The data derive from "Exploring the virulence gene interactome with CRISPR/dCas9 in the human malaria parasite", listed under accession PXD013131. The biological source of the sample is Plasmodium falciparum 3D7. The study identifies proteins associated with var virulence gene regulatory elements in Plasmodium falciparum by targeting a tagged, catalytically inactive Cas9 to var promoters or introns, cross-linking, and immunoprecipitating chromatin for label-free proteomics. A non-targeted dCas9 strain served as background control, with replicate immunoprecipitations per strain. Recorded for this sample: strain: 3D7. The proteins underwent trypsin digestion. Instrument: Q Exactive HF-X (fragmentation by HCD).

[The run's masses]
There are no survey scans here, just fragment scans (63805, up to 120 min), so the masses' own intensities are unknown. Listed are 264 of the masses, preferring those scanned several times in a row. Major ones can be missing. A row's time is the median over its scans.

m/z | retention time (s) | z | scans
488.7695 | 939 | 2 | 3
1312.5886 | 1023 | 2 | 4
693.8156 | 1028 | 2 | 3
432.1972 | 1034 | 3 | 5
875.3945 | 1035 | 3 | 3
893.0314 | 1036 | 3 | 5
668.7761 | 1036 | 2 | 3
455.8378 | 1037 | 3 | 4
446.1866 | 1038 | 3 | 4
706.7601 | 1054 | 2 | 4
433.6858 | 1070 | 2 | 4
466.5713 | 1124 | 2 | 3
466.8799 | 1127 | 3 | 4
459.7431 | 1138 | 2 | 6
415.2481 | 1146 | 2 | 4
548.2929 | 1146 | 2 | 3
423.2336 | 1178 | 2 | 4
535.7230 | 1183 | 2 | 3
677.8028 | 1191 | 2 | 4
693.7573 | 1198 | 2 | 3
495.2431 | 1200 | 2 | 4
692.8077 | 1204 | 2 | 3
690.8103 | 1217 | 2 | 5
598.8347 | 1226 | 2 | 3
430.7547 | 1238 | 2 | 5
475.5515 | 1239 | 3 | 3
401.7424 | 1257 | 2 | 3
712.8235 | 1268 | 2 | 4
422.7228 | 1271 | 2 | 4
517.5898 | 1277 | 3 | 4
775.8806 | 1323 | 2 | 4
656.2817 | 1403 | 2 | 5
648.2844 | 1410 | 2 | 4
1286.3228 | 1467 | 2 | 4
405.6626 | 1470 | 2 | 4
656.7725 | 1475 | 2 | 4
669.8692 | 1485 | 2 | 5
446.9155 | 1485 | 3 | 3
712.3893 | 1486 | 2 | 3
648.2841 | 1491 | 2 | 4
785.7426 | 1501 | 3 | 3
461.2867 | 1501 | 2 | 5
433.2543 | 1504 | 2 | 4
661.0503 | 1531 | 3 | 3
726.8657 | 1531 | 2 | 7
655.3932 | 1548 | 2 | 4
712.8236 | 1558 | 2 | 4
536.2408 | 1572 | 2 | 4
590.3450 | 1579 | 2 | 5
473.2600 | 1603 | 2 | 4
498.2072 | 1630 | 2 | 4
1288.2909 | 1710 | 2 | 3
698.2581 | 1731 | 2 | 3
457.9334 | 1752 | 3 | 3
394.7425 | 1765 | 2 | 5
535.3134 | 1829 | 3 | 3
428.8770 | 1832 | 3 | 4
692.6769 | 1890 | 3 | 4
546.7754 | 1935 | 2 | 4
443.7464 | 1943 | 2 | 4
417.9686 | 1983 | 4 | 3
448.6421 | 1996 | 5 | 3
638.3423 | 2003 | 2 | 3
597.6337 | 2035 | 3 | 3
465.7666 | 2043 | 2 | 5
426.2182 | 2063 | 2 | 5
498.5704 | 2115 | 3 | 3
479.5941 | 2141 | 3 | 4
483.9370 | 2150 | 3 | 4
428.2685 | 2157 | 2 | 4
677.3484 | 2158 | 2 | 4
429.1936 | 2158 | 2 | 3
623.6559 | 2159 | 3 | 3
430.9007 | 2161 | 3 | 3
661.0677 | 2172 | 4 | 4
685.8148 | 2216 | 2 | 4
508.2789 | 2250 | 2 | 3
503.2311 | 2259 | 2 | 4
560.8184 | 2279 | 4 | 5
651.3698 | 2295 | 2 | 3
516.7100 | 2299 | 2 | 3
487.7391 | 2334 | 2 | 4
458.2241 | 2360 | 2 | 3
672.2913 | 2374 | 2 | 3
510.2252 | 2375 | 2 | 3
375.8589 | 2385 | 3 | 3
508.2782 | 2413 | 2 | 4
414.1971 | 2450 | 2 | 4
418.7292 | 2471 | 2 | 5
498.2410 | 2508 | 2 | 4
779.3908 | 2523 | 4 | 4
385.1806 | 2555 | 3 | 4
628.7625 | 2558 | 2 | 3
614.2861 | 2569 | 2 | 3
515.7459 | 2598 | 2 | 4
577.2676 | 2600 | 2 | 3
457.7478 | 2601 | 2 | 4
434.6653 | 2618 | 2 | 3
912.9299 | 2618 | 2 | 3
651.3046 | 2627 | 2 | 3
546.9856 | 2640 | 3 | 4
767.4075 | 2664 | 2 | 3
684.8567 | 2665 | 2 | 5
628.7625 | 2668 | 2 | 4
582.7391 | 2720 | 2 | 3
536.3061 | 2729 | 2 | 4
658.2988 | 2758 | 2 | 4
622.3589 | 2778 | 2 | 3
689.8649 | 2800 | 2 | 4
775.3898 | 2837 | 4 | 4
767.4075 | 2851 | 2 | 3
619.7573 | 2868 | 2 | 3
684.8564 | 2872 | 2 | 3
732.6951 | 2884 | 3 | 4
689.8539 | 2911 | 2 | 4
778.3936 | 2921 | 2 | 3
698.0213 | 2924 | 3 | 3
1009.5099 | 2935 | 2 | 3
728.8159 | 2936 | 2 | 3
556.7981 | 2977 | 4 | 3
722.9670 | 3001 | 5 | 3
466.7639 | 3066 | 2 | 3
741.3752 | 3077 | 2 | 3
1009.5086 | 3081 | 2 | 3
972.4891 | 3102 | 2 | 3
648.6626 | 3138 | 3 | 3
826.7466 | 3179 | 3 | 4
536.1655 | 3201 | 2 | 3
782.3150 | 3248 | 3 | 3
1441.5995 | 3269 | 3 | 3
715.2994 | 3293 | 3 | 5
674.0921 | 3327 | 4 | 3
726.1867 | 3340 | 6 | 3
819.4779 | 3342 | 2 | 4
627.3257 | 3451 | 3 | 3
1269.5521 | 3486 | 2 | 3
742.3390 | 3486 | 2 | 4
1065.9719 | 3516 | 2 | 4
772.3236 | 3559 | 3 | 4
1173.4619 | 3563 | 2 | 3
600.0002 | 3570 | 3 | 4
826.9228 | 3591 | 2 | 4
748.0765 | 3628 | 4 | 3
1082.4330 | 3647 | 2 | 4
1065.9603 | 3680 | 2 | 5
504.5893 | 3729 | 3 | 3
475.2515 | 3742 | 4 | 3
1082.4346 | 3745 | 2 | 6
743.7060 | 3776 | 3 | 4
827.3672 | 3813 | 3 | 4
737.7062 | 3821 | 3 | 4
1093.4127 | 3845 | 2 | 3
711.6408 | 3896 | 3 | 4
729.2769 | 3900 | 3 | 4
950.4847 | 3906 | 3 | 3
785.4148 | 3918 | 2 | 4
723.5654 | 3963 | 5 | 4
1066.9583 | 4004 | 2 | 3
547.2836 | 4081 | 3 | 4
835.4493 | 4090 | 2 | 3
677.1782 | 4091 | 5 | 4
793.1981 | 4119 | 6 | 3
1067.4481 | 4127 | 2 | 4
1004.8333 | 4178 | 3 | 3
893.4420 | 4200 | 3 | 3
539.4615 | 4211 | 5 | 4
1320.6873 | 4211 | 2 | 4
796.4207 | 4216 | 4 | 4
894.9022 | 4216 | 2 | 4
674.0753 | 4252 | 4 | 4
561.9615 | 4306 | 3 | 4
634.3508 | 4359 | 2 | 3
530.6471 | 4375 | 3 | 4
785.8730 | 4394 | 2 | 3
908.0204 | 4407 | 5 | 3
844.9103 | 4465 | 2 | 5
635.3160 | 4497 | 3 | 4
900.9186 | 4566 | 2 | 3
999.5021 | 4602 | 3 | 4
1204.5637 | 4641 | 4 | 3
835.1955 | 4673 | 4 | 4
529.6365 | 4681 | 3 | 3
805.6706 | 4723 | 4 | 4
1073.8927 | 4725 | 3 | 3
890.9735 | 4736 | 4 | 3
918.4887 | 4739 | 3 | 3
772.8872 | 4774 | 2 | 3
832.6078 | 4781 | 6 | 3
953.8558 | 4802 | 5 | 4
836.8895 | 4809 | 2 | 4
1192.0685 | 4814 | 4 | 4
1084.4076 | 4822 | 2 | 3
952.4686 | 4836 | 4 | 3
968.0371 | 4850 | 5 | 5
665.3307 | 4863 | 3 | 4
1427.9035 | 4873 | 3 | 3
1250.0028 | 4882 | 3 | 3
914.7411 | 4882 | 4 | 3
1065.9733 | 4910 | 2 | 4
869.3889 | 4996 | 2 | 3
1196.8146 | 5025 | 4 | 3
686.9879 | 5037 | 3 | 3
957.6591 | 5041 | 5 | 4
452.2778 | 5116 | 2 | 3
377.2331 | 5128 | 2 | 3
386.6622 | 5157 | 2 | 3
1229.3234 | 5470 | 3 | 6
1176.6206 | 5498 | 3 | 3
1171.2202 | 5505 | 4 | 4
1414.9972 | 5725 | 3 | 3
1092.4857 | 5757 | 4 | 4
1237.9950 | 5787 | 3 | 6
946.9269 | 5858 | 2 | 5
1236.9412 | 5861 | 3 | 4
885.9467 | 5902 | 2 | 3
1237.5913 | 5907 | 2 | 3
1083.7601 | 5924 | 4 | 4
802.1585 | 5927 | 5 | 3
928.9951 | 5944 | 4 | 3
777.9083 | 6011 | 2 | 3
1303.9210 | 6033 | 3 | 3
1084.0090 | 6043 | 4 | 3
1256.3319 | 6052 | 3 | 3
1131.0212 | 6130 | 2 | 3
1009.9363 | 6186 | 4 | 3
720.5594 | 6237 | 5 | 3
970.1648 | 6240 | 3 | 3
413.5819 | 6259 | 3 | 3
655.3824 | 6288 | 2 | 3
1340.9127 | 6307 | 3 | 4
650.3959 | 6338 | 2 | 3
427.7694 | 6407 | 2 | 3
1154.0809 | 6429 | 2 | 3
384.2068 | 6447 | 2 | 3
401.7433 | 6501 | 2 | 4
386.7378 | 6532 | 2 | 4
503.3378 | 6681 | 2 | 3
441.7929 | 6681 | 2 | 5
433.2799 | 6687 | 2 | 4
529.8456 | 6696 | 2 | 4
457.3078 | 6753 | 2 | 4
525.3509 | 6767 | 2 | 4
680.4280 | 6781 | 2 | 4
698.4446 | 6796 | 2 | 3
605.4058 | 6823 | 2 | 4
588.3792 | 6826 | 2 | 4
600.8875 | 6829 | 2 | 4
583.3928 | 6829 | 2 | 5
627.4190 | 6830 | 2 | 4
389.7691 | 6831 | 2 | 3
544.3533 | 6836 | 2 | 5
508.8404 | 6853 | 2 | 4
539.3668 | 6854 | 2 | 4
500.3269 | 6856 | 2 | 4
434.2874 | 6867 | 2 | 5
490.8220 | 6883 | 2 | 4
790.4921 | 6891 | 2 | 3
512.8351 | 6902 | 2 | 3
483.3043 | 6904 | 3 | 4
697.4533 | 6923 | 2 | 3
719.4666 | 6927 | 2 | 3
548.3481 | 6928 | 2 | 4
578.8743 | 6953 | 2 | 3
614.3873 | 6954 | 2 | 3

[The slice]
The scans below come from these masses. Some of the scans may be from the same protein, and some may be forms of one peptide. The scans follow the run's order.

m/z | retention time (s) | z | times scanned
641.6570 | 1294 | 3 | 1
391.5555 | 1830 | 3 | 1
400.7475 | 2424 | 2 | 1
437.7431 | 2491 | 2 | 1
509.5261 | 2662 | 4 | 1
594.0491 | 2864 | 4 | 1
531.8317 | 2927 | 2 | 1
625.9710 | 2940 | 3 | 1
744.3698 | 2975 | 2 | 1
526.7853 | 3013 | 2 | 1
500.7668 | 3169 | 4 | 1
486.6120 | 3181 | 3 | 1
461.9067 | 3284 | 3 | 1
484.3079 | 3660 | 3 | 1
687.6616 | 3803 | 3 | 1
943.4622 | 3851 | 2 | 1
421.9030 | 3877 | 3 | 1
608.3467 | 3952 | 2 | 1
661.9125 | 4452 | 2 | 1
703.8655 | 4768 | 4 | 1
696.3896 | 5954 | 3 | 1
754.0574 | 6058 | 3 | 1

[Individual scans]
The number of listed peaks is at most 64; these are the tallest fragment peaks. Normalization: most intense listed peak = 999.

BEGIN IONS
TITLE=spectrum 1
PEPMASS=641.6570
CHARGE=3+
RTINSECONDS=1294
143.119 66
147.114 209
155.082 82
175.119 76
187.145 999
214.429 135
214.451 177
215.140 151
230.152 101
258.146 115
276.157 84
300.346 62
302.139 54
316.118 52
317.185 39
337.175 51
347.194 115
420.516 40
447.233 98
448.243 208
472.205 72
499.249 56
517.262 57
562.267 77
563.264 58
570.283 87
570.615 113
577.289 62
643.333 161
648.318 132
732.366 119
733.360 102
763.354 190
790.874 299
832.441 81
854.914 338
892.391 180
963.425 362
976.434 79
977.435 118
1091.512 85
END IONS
Peak annotations: 147.114: y1+ +K, 276.157: y2+ +E, 347.194: y3+ +A, 448.243: y4+ +T, 577.289: y5+ +E, 648.318: y6+ +A, 763.354: y7+ +D, 892.391: y8+ +E, 963.425: y9+ +A, 1091.512: y10+ +K, 790.874: y15++, 854.914: y16++ +K, 570.283: y16+++, 215.140: b2+ +TL, 832.441: b8+, 258.146: y2-H2O+, 187.145: a2+, 230.152: int TK, 570.615: y16+++ 13C
Possible sequences:
  TLKGETTTKAEDAETAEK (75%)
  none of these (25%)

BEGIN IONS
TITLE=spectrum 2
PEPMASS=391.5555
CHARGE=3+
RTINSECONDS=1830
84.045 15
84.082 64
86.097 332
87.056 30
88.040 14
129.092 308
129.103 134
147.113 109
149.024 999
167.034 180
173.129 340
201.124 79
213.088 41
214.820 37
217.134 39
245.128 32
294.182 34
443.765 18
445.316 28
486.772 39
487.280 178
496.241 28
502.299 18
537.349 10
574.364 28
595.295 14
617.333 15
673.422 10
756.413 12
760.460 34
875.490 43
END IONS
Peak annotations: 147.113: y1+ +K, 445.316: y4+ +GIK, 574.364: y5+ +E, 673.422: y6+ +V, 760.460: y7+ +S, 875.490: y8+ +D, 486.772: y9++ +P, 201.124: b2+ +IS, 129.103: y1-H2O+, 173.129: a2+, 84.045: immonium E-H2O, 84.082: immonium K-NH3, 86.097: immonium L/I, 88.040: immonium D
Possible sequences:
  ISPDSVEGIKK (99%)
Source protein: Glideosome-associated connector (PF3D7_1361800, A0A5K1K8J3)

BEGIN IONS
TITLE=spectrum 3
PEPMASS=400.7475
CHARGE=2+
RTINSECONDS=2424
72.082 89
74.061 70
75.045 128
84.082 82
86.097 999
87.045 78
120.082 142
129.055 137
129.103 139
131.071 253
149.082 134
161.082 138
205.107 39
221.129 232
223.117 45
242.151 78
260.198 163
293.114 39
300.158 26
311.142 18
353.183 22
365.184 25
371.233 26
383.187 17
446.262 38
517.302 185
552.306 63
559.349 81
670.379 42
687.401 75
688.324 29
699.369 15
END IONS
Peak annotations: 260.198: y2+ +LK, 446.262: y4+ +GE, 559.349: y5+ +I, 687.401: y6+ +Q, 242.151: b2+ +IQ, 129.103: y1-H2O+, 371.233: y3-H2O+, 670.379: y6-NH3+, 300.158: int IGE, 84.082: immonium K-NH3, 86.097: immonium L/I
Possible sequences:
  IQIGELK (75%)
  none of these (25%)
Source protein: Glideosome-associated connector (PF3D7_1361800, A0A5K1K8J3), if the peptide is right

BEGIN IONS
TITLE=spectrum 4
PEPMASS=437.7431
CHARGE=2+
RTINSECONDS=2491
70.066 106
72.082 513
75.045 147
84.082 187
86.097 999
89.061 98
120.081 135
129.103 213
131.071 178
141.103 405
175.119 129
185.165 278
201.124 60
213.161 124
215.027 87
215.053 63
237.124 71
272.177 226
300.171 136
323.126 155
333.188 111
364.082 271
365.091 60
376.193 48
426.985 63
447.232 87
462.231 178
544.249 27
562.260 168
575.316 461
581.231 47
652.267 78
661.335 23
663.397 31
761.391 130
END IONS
Peak annotations: 175.119: y1+ +R, 333.188: y3+ +SA, 462.231: y4+ +E, 575.316: y5+ +I, 761.391: y6+ +W, 300.171: b2+ +IW, 272.177: a2+, 86.097: immonium L/I
Possible sequences:
  IWIESAR (99%)
Source protein: Glideosome-associated connector (PF3D7_1361800, A0A5K1K8J3)

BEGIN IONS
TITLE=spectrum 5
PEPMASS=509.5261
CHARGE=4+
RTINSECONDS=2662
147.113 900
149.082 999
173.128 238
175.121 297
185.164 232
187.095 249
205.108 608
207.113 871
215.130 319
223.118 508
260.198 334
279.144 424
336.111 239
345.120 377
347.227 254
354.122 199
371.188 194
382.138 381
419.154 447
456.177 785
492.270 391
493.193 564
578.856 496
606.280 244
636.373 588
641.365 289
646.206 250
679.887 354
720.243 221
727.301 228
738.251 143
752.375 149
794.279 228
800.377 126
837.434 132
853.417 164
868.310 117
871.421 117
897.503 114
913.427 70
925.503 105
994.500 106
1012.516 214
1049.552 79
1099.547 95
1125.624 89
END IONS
Peak annotations: 147.113: y1+ +K, 260.198: y2+ +I, 347.227: y3+ +S, 578.856: y11++, 636.373: y12++ +D, 679.887: y13++ +S, 606.280: b5+, 207.113: a2+
Possible sequences:
  AYKENASDALDRGVVVSIK (90%)
Source protein: Glideosome-associated connector (PF3D7_1361800, A0A5K1K8J3)

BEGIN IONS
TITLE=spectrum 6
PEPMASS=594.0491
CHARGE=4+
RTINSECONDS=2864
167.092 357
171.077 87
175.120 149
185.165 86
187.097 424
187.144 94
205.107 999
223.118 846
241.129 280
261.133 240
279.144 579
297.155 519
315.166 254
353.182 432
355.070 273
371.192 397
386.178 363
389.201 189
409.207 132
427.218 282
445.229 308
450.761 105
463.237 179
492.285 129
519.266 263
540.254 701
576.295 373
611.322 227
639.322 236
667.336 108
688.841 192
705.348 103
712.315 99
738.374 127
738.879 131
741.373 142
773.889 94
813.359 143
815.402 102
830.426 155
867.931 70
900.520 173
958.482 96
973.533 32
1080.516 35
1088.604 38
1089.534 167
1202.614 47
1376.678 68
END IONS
Peak annotations: 175.120: y1+ +R, 830.426: y6+, 958.482: y7+ +Q, 1089.534: y8+ +M, 1202.614: y9+ +I, 1376.678: y11+ +SS, 688.841: y11++, 738.374: y12++ +V, 773.889: y13++ +A, 867.931: y15++ +ST, 1080.516: y20++, 386.178: b4+, 540.254: b6+ +PG, 639.322: b7+ +V, 815.402: y14-H2O++, 611.322: a7+, 738.879: y12++ 13C
Possible sequences:
  RGGDPGVSTAVSSIMQHENFKR (99%)
Source protein: Glideosome-associated connector (PF3D7_1361800, A0A5K1K8J3)

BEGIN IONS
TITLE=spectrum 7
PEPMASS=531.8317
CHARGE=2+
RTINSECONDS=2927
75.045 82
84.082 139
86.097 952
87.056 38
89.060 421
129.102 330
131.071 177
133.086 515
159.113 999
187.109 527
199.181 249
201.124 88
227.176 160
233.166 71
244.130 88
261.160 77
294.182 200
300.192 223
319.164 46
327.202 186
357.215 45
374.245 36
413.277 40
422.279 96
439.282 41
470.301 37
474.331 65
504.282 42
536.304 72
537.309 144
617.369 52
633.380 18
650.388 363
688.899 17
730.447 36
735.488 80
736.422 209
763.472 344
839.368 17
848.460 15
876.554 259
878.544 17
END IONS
Peak annotations: 294.182: y2+ +FK, 422.279: y3+ +K, 537.309: y4+ +D, 650.388: y5+ +L, 763.472: y6+ +I, 876.554: y7+ +I, 187.109: b2+ +SV, 300.192: b3+ +I, 413.277: b4+ +I, 129.102: y1-H2O+, 159.113: a2+, 199.181: int II-CO, 227.176: int II, 244.130: int DK, 357.215: int LDK, 470.301: int ILDK, 504.282: int LDKF, 84.082: immonium K-NH3, 86.097: immonium L/I
Possible sequences:
  SVIILDKFK (99%)
Source protein: Glideosome-associated connector (PF3D7_1361800, A0A5K1K8J3)

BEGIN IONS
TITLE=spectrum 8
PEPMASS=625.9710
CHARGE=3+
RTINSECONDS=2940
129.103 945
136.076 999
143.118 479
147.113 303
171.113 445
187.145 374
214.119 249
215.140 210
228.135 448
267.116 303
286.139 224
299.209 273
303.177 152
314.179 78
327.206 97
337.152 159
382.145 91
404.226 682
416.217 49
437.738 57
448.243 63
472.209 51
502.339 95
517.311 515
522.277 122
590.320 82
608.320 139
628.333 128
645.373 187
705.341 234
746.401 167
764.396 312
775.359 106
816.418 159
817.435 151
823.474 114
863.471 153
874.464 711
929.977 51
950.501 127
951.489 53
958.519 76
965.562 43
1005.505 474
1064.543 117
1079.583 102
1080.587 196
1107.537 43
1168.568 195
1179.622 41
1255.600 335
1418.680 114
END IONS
Peak annotations: 147.113: y1+ +K, 502.339: y4+ +QVK, 746.401: y6+ +DE, 817.435: y7+ +A, 874.464: y8+ +G, 437.738: y8++, 1005.505: y9+ +M, 1168.568: y10+ +Y, 1255.600: y11+ +S, 1418.680: y12+ +Y, 775.359: y13++ +M, 171.113: b2+ +LG, 228.135: b3+ +G, 327.206: b4+ +V, 129.103: y1-H2O+, 143.118: a2+, 299.209: a4+, 214.119: int GGV, 382.145: int MYS, 472.209: int DEQV, 136.076: immonium Y
Possible sequences:
  LGGVMYSYMGADEQVKK (99%)
Source protein: Glideosome-associated connector (PF3D7_1361800, A0A5K1K8J3)
Likely co-fragmented peptide: SKAEAESLYQSKYEELQITAGR (4+, m/z 626.07): 303.177: y3+, 404.226: y4+, 416.217: b4+, 517.311: y5+, 645.373: y6+, 1107.537: b10+

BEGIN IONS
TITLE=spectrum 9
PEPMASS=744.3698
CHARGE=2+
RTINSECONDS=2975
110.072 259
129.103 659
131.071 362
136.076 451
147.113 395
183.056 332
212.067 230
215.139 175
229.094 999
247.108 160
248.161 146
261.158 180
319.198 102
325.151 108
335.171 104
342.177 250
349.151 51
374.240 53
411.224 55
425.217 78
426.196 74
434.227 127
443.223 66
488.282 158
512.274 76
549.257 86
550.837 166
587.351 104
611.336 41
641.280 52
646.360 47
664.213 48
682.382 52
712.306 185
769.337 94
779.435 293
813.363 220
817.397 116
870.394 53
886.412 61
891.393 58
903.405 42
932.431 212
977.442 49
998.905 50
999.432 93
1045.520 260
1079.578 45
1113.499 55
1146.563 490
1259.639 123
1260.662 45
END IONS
Peak annotations: 147.113: y1+ +K, 261.158: y2+ +N, 374.240: y3+ +I, 488.282: y4+ +N, 587.351: y5+ +V, 817.397: y7+ +DD, 932.431: y8+ +D, 1045.520: y9+ +L, 1146.563: y10+ +T, 1259.639: y11+ +I, 229.094: b2+ +NN, 342.177: b3+ +I, 443.223: b4+ +T, 129.103: y1-H2O+, 212.067: b2-NH3+, 325.151: b3-NH3+, 425.217: b4-H2O+, 426.196: b4-NH3+, 769.337: b7-NH3+, 215.139: int IT
Possible sequences:
  NNITLDDDVNINK (99%)
Source protein: Arginyl-tRNA--protein transferase (PF3D7_0212900, O96210)

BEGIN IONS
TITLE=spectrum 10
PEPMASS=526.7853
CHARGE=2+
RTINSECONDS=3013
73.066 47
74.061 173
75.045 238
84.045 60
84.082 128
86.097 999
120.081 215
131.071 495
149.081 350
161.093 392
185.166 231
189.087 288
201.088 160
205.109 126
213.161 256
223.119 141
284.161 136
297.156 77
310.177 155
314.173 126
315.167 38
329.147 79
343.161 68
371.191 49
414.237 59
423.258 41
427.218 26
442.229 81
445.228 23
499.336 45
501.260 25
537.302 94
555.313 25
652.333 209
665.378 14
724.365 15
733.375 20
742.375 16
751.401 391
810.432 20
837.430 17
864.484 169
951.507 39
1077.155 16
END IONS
Peak annotations: 310.177: y2+ +YK, 423.258: y3+ +L, 537.302: y4+ +N, 652.333: y5+ +D, 751.401: y6+ +V, 864.484: y7+ +I, 951.507: y8+ +S, 189.087: b2+ +TS, 284.161: b3-H2O+, 74.061: a1+, 161.093: a2+, 185.166: int IV-CO, 213.161: int IV, 329.147: int VDN, 343.161: int DNL, 442.229: int IVDN, 84.082: immonium K-NH3, 86.097: immonium L/I
Possible sequences:
  TSIVDNLYK (99%)
Source protein: Glideosome-associated connector (PF3D7_1361800, A0A5K1K8J3)

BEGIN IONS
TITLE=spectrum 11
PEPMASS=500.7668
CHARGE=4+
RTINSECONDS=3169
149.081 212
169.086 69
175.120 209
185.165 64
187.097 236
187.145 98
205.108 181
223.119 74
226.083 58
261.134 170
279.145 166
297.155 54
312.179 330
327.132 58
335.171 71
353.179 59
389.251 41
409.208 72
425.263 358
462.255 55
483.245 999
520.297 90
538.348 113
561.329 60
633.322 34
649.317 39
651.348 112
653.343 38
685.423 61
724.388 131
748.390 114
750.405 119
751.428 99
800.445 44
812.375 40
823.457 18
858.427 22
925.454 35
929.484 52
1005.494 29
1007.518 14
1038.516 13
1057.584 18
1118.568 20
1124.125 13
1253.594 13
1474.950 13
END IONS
Peak annotations: 175.120: y1+ +R, 312.179: y2+ +H, 425.263: y3+ +I, 538.348: y4+ +L, 685.423: y5+ +F, 800.445: y6+ +D, 929.484: y7+ +E, 1057.584: y8+ +K, 226.083: b2-H2O+, 327.132: b3-H2O+, 812.375: b7-H2O+, 649.317: b11-H2O++
Possible sequences:
  ENTLDKEIKEDFLIHR (99%)
Source protein: Glideosome-associated connector (PF3D7_1361800, A0A5K1K8J3)

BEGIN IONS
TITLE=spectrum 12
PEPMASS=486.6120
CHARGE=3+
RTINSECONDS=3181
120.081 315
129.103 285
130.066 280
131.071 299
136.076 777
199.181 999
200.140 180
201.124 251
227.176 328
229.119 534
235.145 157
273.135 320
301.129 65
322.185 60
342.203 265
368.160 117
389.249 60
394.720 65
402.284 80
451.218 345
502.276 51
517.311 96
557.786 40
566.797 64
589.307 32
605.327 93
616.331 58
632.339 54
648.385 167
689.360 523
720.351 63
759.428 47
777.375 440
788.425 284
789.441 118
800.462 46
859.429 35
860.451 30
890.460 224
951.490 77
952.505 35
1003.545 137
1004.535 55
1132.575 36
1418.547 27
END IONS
Peak annotations: 389.249: y3+ +KNK, 605.327: y5+ +SE, 720.351: y6+ +D, 777.375: y7+ +G, 890.460: y8+ +I, 1003.545: y9+ +L, 502.276: y9++, 566.797: y10++ +E, 616.331: y11++ +V, 227.176: b2+ +LI, 129.103: y1-H2O+, 557.786: y10-H2O++, 199.181: a2+, 342.203: int IVE
Possible sequences:
  LIVELIGDSEKNK (99%)
Source protein: Glideosome-associated connector (PF3D7_1361800, A0A5K1K8J3)
Likely co-fragmented peptide: NWGFYVGDDVKR (3+, m/z 485.91): 301.129: b2+, 402.284: y3+, 517.311: y4+, 632.339: y5+, 689.360: y6+, 788.425: y7+, 951.490: y8+

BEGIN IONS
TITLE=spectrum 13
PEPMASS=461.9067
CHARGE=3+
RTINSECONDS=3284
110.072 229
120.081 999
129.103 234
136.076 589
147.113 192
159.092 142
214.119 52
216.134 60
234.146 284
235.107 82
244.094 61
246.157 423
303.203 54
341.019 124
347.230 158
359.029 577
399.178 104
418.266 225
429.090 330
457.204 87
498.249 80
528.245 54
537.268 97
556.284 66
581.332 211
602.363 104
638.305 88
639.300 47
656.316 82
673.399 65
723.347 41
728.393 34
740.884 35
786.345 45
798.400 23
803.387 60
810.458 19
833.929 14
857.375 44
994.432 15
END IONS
Peak annotations: 147.113: y1+ +K, 234.146: y2+ +S, 347.230: y3+ +L, 418.266: y4+ +A, 581.332: y5+ +Y, 728.393: y6+ +F, 399.178: b3+ +NFH, 498.249: b4+ +V, 656.316: b6+ +SA, 803.387: b7+ +F, 129.103: y1-H2O+, 216.134: y2-H2O+, 638.305: b6-H2O+, 235.107: int YA, 110.072: immonium H, 120.081: immonium F, 136.076: immonium Y
Possible sequences:
  NFHVSAFYALSK (99%)
Source protein: Glideosome-associated connector (PF3D7_1361800, A0A5K1K8J3)
Likely co-fragmented peptide: NVQDAIADAEQRGEHALKDAR (5+, m/z 462.23): 214.119: b2+, 246.157: y2+, 457.204: b4+, 528.245: b5+, 602.363: y5+, 673.399: y6+, 810.458: y7+

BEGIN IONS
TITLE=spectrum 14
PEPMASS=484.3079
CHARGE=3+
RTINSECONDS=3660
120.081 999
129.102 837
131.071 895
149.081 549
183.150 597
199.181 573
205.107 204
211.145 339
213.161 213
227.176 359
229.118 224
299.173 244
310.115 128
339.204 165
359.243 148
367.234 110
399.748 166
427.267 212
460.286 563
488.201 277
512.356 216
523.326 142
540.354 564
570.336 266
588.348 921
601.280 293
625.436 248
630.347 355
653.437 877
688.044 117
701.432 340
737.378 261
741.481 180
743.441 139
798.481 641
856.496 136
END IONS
Peak annotations: 359.243: y3+ +ALR, 460.286: y4+ +T, 588.348: y5+ +Q, 701.432: y6+ +L, 798.481: y7+ +P, 399.748: y7++, 427.267: b4+, 540.354: b5+ +L, 653.437: b6+ +I, 570.336: y5-H2O+, 339.204: b3-NH3+, 523.326: b5-NH3+, 367.234: b7-NH3++, 512.356: a5+, 299.173: int LNA
Possible sequences:
  KLNALIPLQTALR (99%)
Source protein: Glideosome-associated connector (PF3D7_1361800, A0A5K1K8J3)

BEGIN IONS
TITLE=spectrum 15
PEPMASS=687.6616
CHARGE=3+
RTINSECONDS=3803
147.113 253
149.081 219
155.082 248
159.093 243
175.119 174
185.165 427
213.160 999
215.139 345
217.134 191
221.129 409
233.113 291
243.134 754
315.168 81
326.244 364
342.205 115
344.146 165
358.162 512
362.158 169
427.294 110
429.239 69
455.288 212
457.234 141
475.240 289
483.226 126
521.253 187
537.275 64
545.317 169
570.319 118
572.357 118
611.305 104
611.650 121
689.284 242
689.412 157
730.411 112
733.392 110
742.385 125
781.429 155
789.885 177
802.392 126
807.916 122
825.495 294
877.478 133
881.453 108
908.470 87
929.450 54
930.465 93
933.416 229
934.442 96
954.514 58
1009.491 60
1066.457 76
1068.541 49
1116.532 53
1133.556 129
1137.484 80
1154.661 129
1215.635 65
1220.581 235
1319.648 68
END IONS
Peak annotations: 147.113: y1+ +K, 537.275: y4+ +ENF, 802.392: y6+ +QH, 933.416: y7+ +M, 1133.556: y9+ +SI, 1220.581: y10+ +S, 1319.648: y11+ +V, 789.885: y14++ +STA, 611.305: y17+++ +PGV, 483.226: b6+, 1116.532: y9-NH3+
Possible sequences:
  GGDPGVSTAVSSIMQHENFK (90%)
Source protein: Glideosome-associated connector (PF3D7_1361800, A0A5K1K8J3)

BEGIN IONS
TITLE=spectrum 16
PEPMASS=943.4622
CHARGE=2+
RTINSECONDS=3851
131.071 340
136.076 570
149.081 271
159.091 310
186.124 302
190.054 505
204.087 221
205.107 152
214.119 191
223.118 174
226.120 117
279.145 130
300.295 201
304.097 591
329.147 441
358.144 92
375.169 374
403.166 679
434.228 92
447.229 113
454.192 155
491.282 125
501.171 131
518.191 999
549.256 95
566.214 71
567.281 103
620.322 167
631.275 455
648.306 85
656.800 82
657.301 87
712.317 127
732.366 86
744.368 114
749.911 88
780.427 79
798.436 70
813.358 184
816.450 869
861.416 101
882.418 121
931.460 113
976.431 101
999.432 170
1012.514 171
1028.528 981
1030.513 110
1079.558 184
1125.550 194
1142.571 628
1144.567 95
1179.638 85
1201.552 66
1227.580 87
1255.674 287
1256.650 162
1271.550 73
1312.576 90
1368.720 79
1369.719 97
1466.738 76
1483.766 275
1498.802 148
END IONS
Peak annotations: 491.282: y4+, 620.322: y5+ +E, 816.450: y7+ +PV, 1028.528: y9+ +PD, 1142.571: y10+ +N, 1483.766: y13+ +DLL, 190.054: b1+ +[Acetyl]-M[Oxidation], 304.097: b2+ +N, 403.166: b3+ +V, 518.191: b4+ +D, 631.275: b5+ +L, 744.368: b6+ +L, 798.436: y7-H2O+, 1125.550: y10-NH3+, 1466.738: y13-NH3+, 454.192: b4-CH4SO+, 501.171: b4-NH3+, 567.281: b5-CH4SO+, 861.416: b15-H2O++, 375.169: a3+, 186.124: int NV-CO, 214.119: int NV, 329.147: int NVD
Possible sequences:
  [Acetyl]-M[Oxidation]NVDLLNPDPVEESKK (99%)
Source protein: 40S ribosomal protein S27 (PF3D7_1308300, Q8IEN2)

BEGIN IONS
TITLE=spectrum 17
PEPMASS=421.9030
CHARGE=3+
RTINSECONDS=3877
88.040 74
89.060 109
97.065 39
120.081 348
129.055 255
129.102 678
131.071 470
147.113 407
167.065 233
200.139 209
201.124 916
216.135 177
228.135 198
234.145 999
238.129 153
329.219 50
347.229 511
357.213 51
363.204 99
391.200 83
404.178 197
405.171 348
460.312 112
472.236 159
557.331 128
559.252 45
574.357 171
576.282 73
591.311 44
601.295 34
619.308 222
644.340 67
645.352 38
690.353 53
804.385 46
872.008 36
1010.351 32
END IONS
Peak annotations: 147.113: y1+ +K, 234.145: y2+ +S, 347.229: y3+ +I, 460.312: y4+ +I, 574.357: y5+ +N, 357.213: b3+ +DIK, 472.236: b4+ +D, 619.308: b5+ +F, 690.353: b6+ +A, 804.385: b7+ +N, 129.102: y1-H2O+, 216.135: y2-H2O+, 557.331: y5-NH3+, 601.295: b5-H2O+, 88.040: a1+, 201.124: a2+, 329.219: a3+, 591.311: a5+, 200.139: int NI-CO, 228.135: int NI, 391.200: int KDF, 120.081: immonium F
Possible sequences:
  DIKDFANIISK (99%)
Source protein: Glideosome-associated connector (PF3D7_1361800, A0A5K1K8J3)

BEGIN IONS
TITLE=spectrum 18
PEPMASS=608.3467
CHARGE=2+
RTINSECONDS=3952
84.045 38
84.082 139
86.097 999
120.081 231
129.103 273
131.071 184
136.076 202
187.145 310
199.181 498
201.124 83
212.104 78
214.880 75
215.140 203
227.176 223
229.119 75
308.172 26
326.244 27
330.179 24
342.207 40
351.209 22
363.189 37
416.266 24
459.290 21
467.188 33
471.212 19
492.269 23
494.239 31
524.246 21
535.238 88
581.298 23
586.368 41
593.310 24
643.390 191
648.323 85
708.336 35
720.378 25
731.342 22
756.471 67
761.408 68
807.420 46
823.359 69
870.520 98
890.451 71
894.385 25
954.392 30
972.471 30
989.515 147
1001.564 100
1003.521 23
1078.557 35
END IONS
Compared with scan 12, this peptide measures about 242.14 Da lighter. Shared peaks include that scan's b2+. Moved by the same mass: that scan's y5+ to 363.189 (y3+ here), y7+ to 535.238 (y5+ here), y8+ to 648.323 (y6+ here), y9+ to 761.408 (y7+ here).
Peak annotations: 363.189: y3+ +SEK, 535.238: y5+ +GD, 648.323: y6+ +I, 761.408: y7+ +L, 890.451: y8+ +E, 989.515: y9+ +V, 227.176: b2+ +LI, 326.244: b3+ +V, 129.103: y1-H2O+, 199.181: a2+, 201.124: int VE-CO, 229.119: int VE, 84.045: immonium E-H2O, 84.082: immonium K-NH3, 86.097: immonium L/I
Possible sequences:
  LIVELIGDSEK (99%)
Source protein: Glideosome-associated connector (PF3D7_1361800, A0A5K1K8J3)

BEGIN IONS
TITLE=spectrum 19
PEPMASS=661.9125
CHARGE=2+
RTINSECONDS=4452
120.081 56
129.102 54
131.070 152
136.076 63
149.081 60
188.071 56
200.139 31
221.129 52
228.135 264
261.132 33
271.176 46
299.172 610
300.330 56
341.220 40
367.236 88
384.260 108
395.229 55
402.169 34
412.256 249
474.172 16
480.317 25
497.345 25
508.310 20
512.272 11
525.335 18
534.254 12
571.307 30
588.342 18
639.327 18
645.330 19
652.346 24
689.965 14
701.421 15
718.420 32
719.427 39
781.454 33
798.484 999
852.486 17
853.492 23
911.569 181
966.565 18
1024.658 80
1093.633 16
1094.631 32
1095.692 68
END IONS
Compared with scan 14, the neutral mass is about 128.09 Da lighter. Shared peaks include scan 14's y5+ and y7+. Shifted by that mass: that scan's b4+ to 299.172 (b3+ here), b5+ to 412.256 (b4+ here), b6+ to 525.335 (b5+ here).
Peak annotations: 588.342: y5+, 798.484: y7+ +PL, 911.569: y8+ +I, 1024.658: y9+ +L, 1095.692: y10+ +A, 228.135: b2+ +LN, 299.172: b3+ +A, 412.256: b4+ +L, 525.335: b5+ +I, 781.454: y7-NH3+, 395.229: b4-NH3+, 508.310: b5-NH3+, 200.139: a2+, 271.176: a3+, 384.260: a4+, 497.345: a5+
Possible sequences:
  LNALIPLQTALR (99%)
Source protein: Glideosome-associated connector (PF3D7_1361800, A0A5K1K8J3)

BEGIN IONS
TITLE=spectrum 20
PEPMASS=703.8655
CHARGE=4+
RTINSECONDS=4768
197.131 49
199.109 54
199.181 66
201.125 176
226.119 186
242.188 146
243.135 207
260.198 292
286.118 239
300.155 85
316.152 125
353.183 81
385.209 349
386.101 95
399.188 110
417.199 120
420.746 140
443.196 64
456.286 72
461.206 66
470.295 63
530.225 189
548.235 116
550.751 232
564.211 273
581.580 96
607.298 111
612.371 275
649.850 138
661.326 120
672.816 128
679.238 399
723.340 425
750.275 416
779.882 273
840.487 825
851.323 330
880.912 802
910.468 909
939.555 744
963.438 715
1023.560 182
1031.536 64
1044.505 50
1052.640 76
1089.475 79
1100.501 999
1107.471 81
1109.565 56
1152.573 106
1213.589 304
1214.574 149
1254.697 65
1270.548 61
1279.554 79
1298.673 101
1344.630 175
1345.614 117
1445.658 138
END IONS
Peak annotations: 963.438: y8+, 1100.501: y9+ +H, 550.751: y9++, 1213.589: y10+ +I, 607.298: y10++, 1344.630: y11+ +M, 672.816: y11++, 723.340: y12++ +T, 779.882: y13++ +I, 880.912: y15++ +SD, 1044.505: y18++ +DVI, 242.188: b2+ +LK, 612.371: b6+, 840.487: b8+ +ID, 420.746: b8++, 939.555: b9+ +V, 1052.640: b10+ +I, 1254.697: b12+ +SD, 201.125: int IS, 243.135: int EL, 300.155: int ELG, 316.152: int ISD, 417.199: int SDIT, 461.206: int DITM
Possible sequences:
  LKELGAIDVISDITMIHSENEEISR (99%)
Source protein: Glideosome-associated connector (PF3D7_1361800, A0A5K1K8J3)

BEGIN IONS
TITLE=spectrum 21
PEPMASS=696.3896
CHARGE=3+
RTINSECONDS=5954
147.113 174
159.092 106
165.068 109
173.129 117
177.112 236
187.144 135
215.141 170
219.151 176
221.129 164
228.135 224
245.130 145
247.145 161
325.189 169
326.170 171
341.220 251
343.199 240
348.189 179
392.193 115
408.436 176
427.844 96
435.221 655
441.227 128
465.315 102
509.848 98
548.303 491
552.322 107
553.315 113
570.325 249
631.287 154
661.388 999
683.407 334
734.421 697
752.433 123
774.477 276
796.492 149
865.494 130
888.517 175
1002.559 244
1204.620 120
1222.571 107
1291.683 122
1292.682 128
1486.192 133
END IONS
Peak annotations: 147.113: y1+ +K, 348.189: y3+ +SN, 435.221: y4+ +S, 548.303: y5+ +L, 661.388: y6+ +L, 774.477: y7+ +I, 888.517: y8+ +N, 1002.559: y9+ +N, 1204.620: y11+ +AM, 1291.683: y12+ +S, 215.141: b2+ +LT, 343.199: b3+ +Q, 570.325: b5+ +IN, 683.407: b6+ +L, 796.492: b7+ +I, 325.189: b3-H2O+, 326.170: b3-NH3+, 552.322: b5-H2O+, 187.144: a2+, 228.135: int IN, 341.220: int INL, 1292.682: y12+ 13C
Possible sequences:
  LTQINLISAMNNILLSSNK (99%)
Source protein: Glideosome-associated connector (PF3D7_1361800, A0A5K1K8J3)

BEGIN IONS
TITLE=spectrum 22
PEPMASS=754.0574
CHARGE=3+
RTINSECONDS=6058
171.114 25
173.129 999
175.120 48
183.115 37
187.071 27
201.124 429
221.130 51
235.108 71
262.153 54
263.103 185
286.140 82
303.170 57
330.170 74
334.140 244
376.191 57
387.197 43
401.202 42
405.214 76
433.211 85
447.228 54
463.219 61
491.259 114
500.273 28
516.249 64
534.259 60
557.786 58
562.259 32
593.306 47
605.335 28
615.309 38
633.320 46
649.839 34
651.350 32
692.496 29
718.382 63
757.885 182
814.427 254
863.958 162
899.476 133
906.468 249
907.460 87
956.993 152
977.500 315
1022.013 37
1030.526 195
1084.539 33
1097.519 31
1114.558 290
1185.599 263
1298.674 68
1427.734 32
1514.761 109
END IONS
Peak annotations: 175.120: y1+ +R, 491.259: y4+ +SQT, 718.382: y6+ +NI, 906.468: y8+ +ST, 977.500: y9+ +A, 1114.558: y10+ +H, 557.786: y10++, 1185.599: y11+ +A, 593.306: y11++, 1298.674: y12+ +I, 649.839: y12++, 1427.734: y13+ +E, 1514.761: y14+ +S, 757.885: y14++, 814.427: y15++ +I, 863.958: y16++ +V, 899.476: y17++ +A, 956.993: y18++ +D, 1030.526: y19++ +F, 201.124: b2+ +SL, 463.219: b4+ +FD, 534.259: b5+ +A, 633.320: b6+ +V, 387.197: y3-NH3+, 1022.013: y19-NH3++, 183.115: b2-H2O+, 516.249: b5-H2O+, 615.309: b6-H2O+, 173.129: a2+, 605.335: a6+, 171.114: int AV, 187.071: int DA, 235.108: int FD-CO, 263.103: int FD, 286.140: int DAV, 334.140: int FDA, 401.202: int SEIA, 433.211: int FDAV, 447.228: int LFDA
Possible sequences:
  SLFDAVISEIAHASTNISQTR (99%)
Source protein: Glideosome-associated connector (PF3D7_1361800, A0A5K1K8J3)

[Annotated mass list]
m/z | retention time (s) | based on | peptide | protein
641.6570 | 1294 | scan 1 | TLKGETTTKAEDAETAEK (uncertain) | -
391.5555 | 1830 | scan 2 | ISPDSVEGIKK | Glideosome-associated connector (A0A5K1K8J3)
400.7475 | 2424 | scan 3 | IQIGELK (uncertain) | Glideosome-associated connector (A0A5K1K8J3), if the peptide is right
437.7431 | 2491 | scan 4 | IWIESAR | Glideosome-associated connector (A0A5K1K8J3)
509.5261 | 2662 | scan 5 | AYKENASDALDRGVVVSIK | Glideosome-associated connector (A0A5K1K8J3)
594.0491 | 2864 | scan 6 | RGGDPGVSTAVSSIMQHENFKR | Glideosome-associated connector (A0A5K1K8J3)
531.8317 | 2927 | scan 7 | SVIILDKFK | Glideosome-associated connector (A0A5K1K8J3)
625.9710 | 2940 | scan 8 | LGGVMYSYMGADEQVKK | Glideosome-associated connector (A0A5K1K8J3)
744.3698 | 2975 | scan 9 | NNITLDDDVNINK | Arginyl-tRNA--protein transferase (O96210)
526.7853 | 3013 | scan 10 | TSIVDNLYK | Glideosome-associated connector (A0A5K1K8J3)
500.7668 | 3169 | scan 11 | ENTLDKEIKEDFLIHR | Glideosome-associated connector (A0A5K1K8J3)
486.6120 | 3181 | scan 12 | LIVELIGDSEKNK | Glideosome-associated connector (A0A5K1K8J3)
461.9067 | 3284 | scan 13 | NFHVSAFYALSK | Glideosome-associated connector (A0A5K1K8J3)
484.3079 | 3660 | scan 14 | KLNALIPLQTALR | Glideosome-associated connector (A0A5K1K8J3)
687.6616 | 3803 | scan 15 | GGDPGVSTAVSSIMQHENFK | Glideosome-associated connector (A0A5K1K8J3)
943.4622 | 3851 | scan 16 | [Acetyl]-M[Oxidation]NVDLLNPDPVEESKK | 40S ribosomal protein S27 (Q8IEN2)
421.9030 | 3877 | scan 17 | DIKDFANIISK | Glideosome-associated connector (A0A5K1K8J3)
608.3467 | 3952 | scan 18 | LIVELIGDSEK | Glideosome-associated connector (A0A5K1K8J3)
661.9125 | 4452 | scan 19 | LNALIPLQTALR | Glideosome-associated connector (A0A5K1K8J3)
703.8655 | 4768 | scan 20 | LKELGAIDVISDITMIHSENEEISR | Glideosome-associated connector (A0A5K1K8J3)
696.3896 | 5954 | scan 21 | LTQINLISAMNNILLSSNK | Glideosome-associated connector (A0A5K1K8J3)
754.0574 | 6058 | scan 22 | SLFDAVISEIAHASTNISQTR | Glideosome-associated connector (A0A5K1K8J3)

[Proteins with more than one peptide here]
- Scans 2, 4, 5, 6, 7, 8, 10, 11, 12, 13, 14, 15, 17, 18, 19, 20, 21 and 22: 18 peptides of Glideosome-associated connector (PF3D7_1361800, A0A5K1K8J3). These scans cover residues 8-29, 48-66, 239-247, 624-630, 727-745, 787-809, 914-934, 1044-1056, 1085-1093, 1169-1210, 1754-1765, 1794-1804 and 1812-1827 of its 2605 residues. Scan 3 may belong here too.